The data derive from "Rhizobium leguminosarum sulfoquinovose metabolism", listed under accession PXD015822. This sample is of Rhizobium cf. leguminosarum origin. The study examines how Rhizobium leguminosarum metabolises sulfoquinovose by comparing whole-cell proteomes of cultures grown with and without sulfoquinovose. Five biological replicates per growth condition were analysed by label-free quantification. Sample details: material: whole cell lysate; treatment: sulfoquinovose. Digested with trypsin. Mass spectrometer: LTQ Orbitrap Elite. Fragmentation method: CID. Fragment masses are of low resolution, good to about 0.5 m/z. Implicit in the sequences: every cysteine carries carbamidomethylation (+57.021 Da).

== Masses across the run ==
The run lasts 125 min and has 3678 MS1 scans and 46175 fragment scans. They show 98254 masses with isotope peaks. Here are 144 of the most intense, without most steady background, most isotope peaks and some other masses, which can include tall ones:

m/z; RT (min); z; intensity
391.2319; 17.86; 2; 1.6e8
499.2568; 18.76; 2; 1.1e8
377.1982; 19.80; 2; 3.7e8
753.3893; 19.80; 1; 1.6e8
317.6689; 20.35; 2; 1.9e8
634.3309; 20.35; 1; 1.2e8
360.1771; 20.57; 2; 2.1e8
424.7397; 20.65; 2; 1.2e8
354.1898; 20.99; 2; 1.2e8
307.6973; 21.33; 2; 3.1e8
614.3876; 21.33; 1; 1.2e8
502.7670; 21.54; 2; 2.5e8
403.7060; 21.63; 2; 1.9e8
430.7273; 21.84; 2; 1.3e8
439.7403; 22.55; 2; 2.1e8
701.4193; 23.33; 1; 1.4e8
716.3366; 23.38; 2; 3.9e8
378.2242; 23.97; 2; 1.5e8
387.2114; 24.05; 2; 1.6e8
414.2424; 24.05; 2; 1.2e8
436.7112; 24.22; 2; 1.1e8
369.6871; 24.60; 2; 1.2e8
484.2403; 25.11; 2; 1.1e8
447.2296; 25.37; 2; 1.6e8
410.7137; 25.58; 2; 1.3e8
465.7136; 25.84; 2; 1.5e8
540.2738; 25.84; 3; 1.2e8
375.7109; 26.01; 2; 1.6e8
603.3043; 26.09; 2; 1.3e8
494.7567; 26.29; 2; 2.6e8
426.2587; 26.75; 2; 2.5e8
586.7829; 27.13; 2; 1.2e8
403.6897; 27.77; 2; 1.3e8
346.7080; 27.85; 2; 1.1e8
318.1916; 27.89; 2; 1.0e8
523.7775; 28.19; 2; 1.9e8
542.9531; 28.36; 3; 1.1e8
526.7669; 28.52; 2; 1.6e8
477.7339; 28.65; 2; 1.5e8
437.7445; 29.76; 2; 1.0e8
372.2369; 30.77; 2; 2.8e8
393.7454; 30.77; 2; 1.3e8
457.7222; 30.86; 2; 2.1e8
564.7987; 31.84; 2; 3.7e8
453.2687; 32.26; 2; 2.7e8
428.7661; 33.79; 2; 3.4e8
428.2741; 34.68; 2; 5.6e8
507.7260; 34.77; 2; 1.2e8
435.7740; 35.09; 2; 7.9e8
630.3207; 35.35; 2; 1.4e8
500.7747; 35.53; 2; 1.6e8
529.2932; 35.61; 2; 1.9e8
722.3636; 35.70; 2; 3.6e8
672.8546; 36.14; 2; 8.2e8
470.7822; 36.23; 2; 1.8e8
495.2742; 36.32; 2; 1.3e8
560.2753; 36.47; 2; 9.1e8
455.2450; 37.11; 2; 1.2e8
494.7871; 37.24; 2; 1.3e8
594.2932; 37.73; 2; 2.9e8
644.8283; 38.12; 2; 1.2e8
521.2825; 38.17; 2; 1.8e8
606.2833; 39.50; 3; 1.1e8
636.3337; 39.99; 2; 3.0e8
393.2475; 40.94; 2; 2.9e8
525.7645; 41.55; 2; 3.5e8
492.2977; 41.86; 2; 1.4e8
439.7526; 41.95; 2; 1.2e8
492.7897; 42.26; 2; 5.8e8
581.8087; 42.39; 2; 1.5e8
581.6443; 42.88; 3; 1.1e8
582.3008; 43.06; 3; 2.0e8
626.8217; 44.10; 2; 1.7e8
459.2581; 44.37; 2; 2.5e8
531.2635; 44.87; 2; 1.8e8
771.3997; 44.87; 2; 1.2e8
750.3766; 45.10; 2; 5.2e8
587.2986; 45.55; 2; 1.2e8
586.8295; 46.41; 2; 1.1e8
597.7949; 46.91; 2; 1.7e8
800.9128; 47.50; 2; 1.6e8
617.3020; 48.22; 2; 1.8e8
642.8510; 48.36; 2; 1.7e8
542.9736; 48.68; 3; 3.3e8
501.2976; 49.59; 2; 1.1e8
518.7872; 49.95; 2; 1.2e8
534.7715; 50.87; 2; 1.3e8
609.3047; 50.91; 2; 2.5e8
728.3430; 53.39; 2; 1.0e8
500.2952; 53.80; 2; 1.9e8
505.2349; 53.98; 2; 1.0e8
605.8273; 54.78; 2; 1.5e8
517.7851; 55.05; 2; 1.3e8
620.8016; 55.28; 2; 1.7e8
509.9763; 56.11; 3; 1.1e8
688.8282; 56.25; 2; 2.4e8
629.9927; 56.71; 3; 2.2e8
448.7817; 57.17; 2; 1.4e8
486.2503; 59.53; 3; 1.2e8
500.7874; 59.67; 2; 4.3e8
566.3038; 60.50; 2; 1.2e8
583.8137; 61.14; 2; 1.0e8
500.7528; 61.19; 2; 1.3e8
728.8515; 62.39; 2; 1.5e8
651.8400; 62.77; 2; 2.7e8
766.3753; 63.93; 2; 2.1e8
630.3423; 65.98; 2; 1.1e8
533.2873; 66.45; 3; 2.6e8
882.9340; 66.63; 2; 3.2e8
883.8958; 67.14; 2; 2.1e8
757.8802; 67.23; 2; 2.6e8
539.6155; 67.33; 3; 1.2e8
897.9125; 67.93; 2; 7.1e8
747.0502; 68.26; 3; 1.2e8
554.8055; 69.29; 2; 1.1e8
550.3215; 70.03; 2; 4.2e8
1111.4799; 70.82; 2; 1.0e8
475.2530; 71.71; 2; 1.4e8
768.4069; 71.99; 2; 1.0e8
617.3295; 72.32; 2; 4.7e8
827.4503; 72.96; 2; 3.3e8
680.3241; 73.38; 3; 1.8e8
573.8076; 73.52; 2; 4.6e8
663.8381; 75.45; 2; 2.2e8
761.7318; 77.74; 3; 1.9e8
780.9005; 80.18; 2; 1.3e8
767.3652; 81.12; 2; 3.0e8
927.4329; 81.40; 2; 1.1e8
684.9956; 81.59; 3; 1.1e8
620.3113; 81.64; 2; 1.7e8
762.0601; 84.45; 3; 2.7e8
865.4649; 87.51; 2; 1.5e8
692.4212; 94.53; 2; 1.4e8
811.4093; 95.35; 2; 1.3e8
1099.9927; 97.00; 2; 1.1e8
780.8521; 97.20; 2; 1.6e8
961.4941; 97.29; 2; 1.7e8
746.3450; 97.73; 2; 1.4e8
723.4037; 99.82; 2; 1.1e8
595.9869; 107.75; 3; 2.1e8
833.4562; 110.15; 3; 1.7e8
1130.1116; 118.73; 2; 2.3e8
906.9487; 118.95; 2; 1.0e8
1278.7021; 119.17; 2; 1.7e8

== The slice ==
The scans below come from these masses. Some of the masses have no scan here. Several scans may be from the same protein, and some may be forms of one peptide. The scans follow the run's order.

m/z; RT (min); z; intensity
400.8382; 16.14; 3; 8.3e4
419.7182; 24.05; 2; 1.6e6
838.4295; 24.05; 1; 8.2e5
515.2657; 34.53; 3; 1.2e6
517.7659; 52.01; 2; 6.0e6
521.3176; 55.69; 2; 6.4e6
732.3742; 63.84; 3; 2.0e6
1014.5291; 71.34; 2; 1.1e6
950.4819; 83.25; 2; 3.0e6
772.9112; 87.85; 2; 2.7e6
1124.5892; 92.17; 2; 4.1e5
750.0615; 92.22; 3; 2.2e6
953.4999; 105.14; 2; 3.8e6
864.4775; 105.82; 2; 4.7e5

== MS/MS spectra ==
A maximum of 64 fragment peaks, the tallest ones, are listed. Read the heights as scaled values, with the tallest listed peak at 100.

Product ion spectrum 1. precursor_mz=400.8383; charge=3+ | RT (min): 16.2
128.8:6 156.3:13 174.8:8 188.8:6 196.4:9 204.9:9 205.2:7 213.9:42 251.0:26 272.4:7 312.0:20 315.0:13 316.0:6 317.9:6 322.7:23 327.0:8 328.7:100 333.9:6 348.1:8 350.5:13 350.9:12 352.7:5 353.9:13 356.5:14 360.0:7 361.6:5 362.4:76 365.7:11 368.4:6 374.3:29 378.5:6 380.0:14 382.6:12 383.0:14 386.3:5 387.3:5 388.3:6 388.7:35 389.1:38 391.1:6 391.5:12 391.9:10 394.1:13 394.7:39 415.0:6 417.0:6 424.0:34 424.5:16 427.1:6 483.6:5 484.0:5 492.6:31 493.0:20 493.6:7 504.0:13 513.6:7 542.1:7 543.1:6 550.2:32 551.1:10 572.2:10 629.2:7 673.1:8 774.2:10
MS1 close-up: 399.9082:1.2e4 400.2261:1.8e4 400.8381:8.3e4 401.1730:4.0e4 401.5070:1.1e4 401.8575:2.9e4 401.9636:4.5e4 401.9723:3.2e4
Peak identities:
- 312.0: y2
- 427.1: y3
- 542.1: y4
- 629.2: y5
- 350.9: y6++
- 424.0: y7++
- 492.6: y8++
- 572.2: b5
- 774.2: b7
Assignment: DTHFASDDHR
Confidence in the match: confident, 99%

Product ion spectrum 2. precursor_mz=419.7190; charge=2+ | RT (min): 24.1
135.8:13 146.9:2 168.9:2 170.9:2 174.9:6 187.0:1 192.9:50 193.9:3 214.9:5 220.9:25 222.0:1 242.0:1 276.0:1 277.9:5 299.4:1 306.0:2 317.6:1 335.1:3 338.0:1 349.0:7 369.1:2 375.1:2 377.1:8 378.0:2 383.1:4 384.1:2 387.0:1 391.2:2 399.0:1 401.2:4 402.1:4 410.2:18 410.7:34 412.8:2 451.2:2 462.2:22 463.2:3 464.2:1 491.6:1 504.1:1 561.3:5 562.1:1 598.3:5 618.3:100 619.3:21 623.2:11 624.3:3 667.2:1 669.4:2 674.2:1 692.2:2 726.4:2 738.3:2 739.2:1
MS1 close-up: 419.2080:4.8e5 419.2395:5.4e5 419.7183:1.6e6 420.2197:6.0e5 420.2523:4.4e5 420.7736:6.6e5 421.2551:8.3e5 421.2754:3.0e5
Peak identities:
- 146.9: y1
- 462.2: y4
- 561.3: y5
- 618.3: y6
- 391.2: y7++
- 220.9: b2
- 277.9: b3
- 377.1: b4
- 692.2: b7
- 192.9: a2
- 410.7: parent-H2O++
- 135.8: Y immonium
- 378.0: b4 13C
- 463.2: y4 13C
- 562.1: y5 13C
- 619.3: y6 13C
Assignment: GYGVSVEK
Confidence in the match: confident, 99%

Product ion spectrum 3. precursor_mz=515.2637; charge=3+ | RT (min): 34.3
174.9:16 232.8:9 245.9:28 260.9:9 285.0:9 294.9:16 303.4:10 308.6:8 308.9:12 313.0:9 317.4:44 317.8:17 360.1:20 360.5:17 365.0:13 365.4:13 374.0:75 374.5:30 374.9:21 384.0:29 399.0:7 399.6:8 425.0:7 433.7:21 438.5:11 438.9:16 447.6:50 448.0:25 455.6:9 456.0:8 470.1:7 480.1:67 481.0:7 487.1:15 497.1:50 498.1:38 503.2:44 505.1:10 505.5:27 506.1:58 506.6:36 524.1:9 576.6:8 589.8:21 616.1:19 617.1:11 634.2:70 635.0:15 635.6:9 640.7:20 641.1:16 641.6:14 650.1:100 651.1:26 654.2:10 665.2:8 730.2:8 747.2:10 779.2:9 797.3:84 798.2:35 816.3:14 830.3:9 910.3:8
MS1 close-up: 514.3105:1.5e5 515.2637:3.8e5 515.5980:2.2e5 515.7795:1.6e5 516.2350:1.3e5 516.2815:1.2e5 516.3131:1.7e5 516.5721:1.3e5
Peak identities:
- 174.9: y1
- 245.9: y2
- 503.2: y4
- 650.1: y5
- 797.3: y6
- 399.0: y6++
- 910.3: y7
- 455.6: y7++
- 524.1: y8++
- 285.0: b2
- 497.1: b4
- 634.2: b5
- 317.4: b5++
- 747.2: b6
- 374.0: b6++
- 447.6: b7++
- 480.1: b4-NH3
- 616.1: b5-H2O
- 365.0: b3-NH3 or b6-H2O++
- 481.0: b4-NH3 13C
- 635.0: b5 13C
- 651.1: y5 13C
- 798.2: y6 13C
Assignment: QRPDHLFFQEAR
Confidence in the match: confident, 99%

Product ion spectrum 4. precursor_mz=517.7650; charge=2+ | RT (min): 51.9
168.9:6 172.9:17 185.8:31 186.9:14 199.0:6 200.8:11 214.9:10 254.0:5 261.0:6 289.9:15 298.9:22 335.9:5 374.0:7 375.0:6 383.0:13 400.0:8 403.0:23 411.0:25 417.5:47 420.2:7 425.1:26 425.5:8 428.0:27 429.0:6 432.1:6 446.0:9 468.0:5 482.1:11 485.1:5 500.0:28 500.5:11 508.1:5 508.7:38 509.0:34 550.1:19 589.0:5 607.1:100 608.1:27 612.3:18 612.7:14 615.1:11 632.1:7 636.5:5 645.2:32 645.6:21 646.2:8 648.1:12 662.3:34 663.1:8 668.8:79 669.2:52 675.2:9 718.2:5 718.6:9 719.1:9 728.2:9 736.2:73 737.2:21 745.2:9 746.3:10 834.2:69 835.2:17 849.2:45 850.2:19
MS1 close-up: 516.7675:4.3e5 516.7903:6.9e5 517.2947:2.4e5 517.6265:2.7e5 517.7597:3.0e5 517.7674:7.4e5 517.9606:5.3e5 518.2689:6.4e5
Peak identities:
- 289.9: y2
- 403.0: y3
- 550.1: y4
- 607.1: y5
- 736.2: y6
- 849.2: y7
- 425.1: y7++
- 482.1: y8++
- 185.8: b2
- 298.9: b3
- 428.0: b4
- 485.1: b5
- 632.1: b6
- 745.2: b7
- 718.2: y6-H2O
- 719.1: y6-NH3
- 168.9: b2-NH3
- 411.0: b4-NH3
- 468.0: b5-NH3
- 615.1: b6-NH3
- 728.2: b7-NH3
- 400.0: a4
- 508.7: parent-H2O++
- 429.0: b4 13C
- 608.1: y5 13C
- 737.2: y6 13C
- 850.2: y7 13C
Assignment: ANLEGFIDR
Confidence in the match: tentative, 50%
Not ruled out: ANLEGFLDR, tentative, 50%

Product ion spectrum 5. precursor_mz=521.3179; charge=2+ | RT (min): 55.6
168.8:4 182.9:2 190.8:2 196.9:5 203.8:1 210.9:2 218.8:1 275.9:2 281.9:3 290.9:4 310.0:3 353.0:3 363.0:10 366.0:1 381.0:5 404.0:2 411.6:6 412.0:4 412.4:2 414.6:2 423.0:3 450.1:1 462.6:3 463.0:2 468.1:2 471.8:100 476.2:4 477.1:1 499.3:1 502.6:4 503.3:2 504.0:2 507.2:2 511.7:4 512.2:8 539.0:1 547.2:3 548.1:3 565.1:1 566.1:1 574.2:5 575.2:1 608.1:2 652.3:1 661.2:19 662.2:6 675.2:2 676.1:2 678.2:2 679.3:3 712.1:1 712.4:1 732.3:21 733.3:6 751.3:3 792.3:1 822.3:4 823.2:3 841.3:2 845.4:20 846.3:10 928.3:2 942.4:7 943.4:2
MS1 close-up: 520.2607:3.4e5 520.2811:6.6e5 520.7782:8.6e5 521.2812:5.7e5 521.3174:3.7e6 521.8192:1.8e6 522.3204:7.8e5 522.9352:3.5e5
Peak identities:
- 290.9: y3
- 404.0: y4
- 574.2: y6
- 661.2: y7
- 732.3: y8
- 845.4: y9
- 942.4: y10
- 471.8: y10++
- 196.9: b2
- 310.0: b3
- 381.0: b4
- 751.3: b8
- 363.0: b4-H2O
- 353.0: a4
- 512.2: parent-H2O++
- 575.2: y6 13C
- 662.2: y7 13C
- 846.3: y9 13C
- 943.4: y10 13C
Assignment: VPLASGLLSGK
Confidence in the match: confident, 99%

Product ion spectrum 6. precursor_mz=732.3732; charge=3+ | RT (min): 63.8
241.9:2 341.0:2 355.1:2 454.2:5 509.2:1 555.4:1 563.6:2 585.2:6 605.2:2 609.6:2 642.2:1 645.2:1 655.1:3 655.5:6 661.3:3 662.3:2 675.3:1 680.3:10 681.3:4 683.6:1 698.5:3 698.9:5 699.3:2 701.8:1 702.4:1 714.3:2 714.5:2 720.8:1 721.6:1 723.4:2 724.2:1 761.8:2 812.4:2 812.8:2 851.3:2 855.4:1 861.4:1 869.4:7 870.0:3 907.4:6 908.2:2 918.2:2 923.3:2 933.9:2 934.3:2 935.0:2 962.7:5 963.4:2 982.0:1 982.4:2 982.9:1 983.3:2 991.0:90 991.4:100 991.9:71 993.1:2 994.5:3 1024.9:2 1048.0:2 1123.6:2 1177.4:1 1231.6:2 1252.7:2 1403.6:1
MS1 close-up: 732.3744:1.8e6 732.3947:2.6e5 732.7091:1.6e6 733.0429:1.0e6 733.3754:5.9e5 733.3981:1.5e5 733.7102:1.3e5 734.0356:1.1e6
Peak identities:
- 680.3: y6
- 907.4: y9
- 454.2: y9++
- 869.4: y17++
- 962.7: y19++
- 991.4: y20++
- 661.3: y20+++
- 698.9: y21+++
- 1024.9: b21++
- 681.3: y6 13C
- 908.2: y9 13C
Assignment: TLGGENTTVLCAAGGLPGELHK
Confidence in the match: leaning, 65%
Not ruled out: TIGGENTTVLCAAGGLPGELHK, doubtful, 30%

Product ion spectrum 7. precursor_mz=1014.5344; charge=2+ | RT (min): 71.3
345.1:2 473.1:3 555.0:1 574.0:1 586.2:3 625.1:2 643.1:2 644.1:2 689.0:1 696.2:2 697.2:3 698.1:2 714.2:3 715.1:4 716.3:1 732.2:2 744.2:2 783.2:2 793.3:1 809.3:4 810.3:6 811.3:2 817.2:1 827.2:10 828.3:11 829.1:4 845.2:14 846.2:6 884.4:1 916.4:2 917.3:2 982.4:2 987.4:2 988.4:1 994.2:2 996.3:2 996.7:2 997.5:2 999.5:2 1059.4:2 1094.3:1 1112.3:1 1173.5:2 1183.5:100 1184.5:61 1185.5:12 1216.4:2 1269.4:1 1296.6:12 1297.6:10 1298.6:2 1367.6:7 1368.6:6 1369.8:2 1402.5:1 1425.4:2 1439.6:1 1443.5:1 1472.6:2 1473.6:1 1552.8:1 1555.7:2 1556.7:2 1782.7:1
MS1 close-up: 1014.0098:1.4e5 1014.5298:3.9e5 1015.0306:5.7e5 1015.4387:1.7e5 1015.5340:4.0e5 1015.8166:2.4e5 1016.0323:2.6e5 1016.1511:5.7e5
Peak identities:
- 345.1: y3
- 473.1: y5
- 586.2: y6
- 884.4: y9
- 999.5: y10
- 1183.5: y12
- 1296.6: y13
- 1367.6: y14
- 845.2: b9
- 1555.7: b16
- 643.1: b7-H2O
- 714.2: b8-H2O
- 715.1: b8-NH3
- 827.2: b9-H2O
- 828.3: b9-NH3
- 716.3: b8-NH3 13C
- 829.1: b9-NH3 13C
- 846.2: b9 13C
- 1184.5: y12 13C
- 1297.6: y13 13C
- 1368.6: y14 13C
- 1556.7: b16 13C
Assignment: AMATTNAALPSDAQVIGAVAR
Confidence in the match: confident, 99%

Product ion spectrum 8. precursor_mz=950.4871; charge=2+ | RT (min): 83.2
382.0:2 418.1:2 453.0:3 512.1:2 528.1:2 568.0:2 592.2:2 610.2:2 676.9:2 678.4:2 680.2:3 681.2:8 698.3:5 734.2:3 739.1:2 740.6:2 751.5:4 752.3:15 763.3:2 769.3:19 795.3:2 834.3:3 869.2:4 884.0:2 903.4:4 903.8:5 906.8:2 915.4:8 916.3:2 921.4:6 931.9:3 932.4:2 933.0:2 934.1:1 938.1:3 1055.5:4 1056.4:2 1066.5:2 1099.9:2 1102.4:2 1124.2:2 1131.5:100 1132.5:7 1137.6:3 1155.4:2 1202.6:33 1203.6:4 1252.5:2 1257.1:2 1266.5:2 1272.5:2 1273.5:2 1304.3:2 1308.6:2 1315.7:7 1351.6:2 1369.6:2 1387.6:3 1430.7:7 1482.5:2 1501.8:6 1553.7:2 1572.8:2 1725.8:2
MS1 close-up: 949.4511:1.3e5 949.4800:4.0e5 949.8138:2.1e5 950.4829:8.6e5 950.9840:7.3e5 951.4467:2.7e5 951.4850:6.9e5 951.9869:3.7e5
Peak identities:
- 763.3: y7
- 834.3: y8
- 921.4: y9
- 1131.5: y11
- 1202.6: y12
- 1315.7: y13
- 1430.7: y14
- 1501.8: y15
- 1572.8: y16
- 915.4: y19++
- 698.3: b8
- 769.3: b9
- 1066.5: b12
- 1137.6: b13
- 1252.5: b14
- 1553.7: b17
- 1725.8: b19
- 903.4: y9-H2O
- 680.2: b8-H2O
- 681.2: b8-NH3
- 752.3: b9-NH3
- 1132.5: y11 13C
- 1203.6: y12 13C
Assignment: ANAAAADLAPLSADVMAATR
Confidence in the match: fairly confident, 90%

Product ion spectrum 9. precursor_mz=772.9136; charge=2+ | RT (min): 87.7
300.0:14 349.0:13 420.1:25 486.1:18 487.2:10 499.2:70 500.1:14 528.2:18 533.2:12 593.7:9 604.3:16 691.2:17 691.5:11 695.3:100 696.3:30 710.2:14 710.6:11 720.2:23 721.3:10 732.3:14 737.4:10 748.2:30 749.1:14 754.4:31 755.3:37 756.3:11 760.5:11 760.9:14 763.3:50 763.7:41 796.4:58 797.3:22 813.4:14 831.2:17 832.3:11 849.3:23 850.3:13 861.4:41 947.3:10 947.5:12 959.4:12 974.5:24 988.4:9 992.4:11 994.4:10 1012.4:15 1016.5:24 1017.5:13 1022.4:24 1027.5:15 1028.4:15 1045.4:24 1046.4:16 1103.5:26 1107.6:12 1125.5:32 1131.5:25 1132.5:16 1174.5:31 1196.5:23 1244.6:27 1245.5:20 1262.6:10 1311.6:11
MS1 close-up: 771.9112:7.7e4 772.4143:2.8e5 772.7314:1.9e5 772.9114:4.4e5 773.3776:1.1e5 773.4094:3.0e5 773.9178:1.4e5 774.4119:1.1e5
Peak identities:
- 349.0: y3
- 420.1: y4
- 533.2: y5
- 604.3: y6
- 732.3: y7
- 861.4: y8
- 974.5: y9
- 1103.5: y10
- 1174.5: y11
- 813.4: b8
- 1012.4: b10
- 1125.5: b11
- 1196.5: b12
- 1311.6: b13
- 994.4: b10-H2O
- 1107.6: b11-H2O
- 763.7: parent-H2O++
Assignment: VASIAELEQAIADSK
Confidence in the match: confident, 99%

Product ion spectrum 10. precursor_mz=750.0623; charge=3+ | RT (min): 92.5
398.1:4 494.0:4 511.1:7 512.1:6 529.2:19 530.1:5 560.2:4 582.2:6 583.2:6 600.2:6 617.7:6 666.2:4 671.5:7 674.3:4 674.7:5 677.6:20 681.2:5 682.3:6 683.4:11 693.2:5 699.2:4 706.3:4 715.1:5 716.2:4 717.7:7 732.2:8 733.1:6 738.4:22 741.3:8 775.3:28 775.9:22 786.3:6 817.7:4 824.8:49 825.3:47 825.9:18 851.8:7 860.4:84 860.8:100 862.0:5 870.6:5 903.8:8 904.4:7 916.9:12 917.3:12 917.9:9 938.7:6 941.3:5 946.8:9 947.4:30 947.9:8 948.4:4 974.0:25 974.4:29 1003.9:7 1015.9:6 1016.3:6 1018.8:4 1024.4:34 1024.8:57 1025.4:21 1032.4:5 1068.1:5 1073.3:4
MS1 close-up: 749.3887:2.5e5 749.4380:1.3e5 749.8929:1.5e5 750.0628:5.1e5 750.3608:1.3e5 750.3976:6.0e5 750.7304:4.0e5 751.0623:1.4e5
Peak identities:
- 775.3: y13++
- 824.8: y14++
- 916.9: y16++
- 974.4: y17++
- 1024.8: y18++
- 683.4: y18+++
- 529.2: y4 or b5
- 860.4: y15++ or b16++
Assignment: SLTNLAVDSLDLVQLHCPPR
Confidence in the match: confident, 99%

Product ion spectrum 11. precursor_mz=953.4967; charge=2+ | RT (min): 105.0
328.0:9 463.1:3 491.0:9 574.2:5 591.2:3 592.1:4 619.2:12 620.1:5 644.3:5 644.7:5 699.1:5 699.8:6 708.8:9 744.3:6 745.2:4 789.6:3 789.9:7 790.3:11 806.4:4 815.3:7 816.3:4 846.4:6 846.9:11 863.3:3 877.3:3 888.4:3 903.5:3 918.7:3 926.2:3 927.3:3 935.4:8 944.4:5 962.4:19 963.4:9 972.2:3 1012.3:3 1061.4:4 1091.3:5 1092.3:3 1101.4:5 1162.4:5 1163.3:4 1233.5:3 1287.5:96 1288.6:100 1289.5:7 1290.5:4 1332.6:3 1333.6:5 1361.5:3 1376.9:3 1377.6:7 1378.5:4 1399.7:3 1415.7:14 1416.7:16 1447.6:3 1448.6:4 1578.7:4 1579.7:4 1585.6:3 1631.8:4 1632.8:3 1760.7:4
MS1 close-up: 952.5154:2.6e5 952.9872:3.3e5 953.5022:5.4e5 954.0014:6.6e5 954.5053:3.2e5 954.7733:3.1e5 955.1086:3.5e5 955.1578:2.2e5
Peak identities:
- 574.2: y5
- 744.3: y7
- 815.3: y8
- 962.4: y9
- 1061.4: y10
- 1287.5: y12
- 644.3: y12++
- 1415.7: y13
- 708.8: y13++
- 1578.7: y14
- 790.3: y14++
- 846.9: y15++
- 328.0: b3
- 491.0: b4
- 619.2: b5
- 1091.3: b9
- 1162.4: b10
- 1332.6: b12
- 1447.6: b13
- 1631.8: b15
- 699.1: b6-NH3
- 927.3: b8-NH3
- 463.1: a4
- 591.2: a5
- 620.1: b5 13C
- 745.2: y7 13C
- 816.3: y8 13C
- 963.4: y9 13C
- 1092.3: b9 13C
- 1163.3: b10 13C
- 1579.7: y14 13C
- 1632.8: b15 13C
Assignment: DVLYQPEVFAGLDALQK
Confidence in the match: fairly confident, 95%

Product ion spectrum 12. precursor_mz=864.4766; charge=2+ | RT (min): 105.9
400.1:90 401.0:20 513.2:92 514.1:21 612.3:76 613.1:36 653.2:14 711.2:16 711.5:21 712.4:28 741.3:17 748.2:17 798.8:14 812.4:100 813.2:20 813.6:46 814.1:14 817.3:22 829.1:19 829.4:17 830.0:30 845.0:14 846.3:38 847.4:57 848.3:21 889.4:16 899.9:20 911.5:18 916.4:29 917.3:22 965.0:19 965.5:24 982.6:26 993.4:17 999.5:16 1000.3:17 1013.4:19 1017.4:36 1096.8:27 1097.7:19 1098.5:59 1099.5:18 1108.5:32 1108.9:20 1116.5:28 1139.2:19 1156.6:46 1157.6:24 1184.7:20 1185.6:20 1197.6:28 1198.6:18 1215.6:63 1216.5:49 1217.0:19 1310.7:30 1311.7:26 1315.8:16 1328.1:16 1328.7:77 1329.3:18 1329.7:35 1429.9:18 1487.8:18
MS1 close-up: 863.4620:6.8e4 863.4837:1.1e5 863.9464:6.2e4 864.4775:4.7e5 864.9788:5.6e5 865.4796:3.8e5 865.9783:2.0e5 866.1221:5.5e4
Peak identities:
- 400.1: y4
- 513.2: y5
- 612.3: y6
- 711.5: y7
- 812.4: y8
- 911.5: y9
- 982.6: y10
- 1184.7: y12
- 1315.8: y13
- 817.3: b7
- 916.4: b8
- 1017.4: b9
- 1116.5: b10
- 1215.6: b11
- 1328.7: b12
- 965.5: y10-NH3
- 1098.5: b10-H2O
- 1197.6: b11-H2O
- 1310.7: b12-H2O
- 401.0: y4 13C
- 514.1: y5 13C
- 613.1: y6 13C
- 813.2: y8 13C
- 1099.5: b10-H2O 13C
- 1198.6: b11-H2O 13C
- 1216.5: b11 13C
- 1311.7: b12-H2O 13C
Assignment: WILMSDAVTVVIPGAR
Confidence in the match: confident, 99%

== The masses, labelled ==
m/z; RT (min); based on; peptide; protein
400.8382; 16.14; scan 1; DTHFASDDHR; Aldo/keto reductase (A0A179BY04)
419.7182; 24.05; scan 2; GYGVSVEK; Aldo/keto reductase (A0A179BY04)
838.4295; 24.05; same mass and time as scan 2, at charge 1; GYGVSVEK; Aldo/keto reductase (A0A179BY04)
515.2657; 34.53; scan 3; QRPDHLFFQEAR; Aldo/keto reductase (A0A179BY04)
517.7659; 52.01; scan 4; ANLEGFIDR (I or L uncertain); Aldo/keto reductase (A0A179BY04)
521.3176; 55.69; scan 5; VPLASGLLSGK; Aldo/keto reductase (A0A179BY04)
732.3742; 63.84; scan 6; TLGGENTTVLCAAGGLPGELHK (I or L uncertain); iolD
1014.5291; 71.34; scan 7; AMATTNAALPSDAQVIGAVAR; iolD
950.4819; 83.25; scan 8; ANAAAADLAPLSADVMAATR; Aldo/keto reductase (A0A179BY04)
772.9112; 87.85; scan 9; VASIAELEQAIADSK; iolD
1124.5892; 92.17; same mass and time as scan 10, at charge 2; SLTNLAVDSLDLVQLHCPPR; a variant or close relative of Aldo/keto reductase (A0A179BY04)
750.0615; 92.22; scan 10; SLTNLAVDSLDLVQLHCPPR; a variant or close relative of Aldo/keto reductase (A0A179BY04)
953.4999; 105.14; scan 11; DVLYQPEVFAGLDALQK; Aldo/keto reductase (A0A179BY04)
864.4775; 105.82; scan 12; WILMSDAVTVVIPGAR; Aldo/keto reductase (A0A179BY04)

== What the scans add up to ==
- Scans 1, 2, 3, 4, 5, 8, 10, 11 and 12: 9 peptides of Aldo/keto reductase (A4U53_38265, A0A179BY04, Rhizobium leguminosarum) or of its close relatives.
- Scans 6, 7 and 9: 3 peptides of 3D-(3,5/4)-trihydroxycyclohexane-1,2-dione acylhydrolase (Decyclizing) (iolD, A0A7Y2R3K6, Rhizobium laguerreae). These scans cover residues 385-427 and 547-561 of its 616 residues.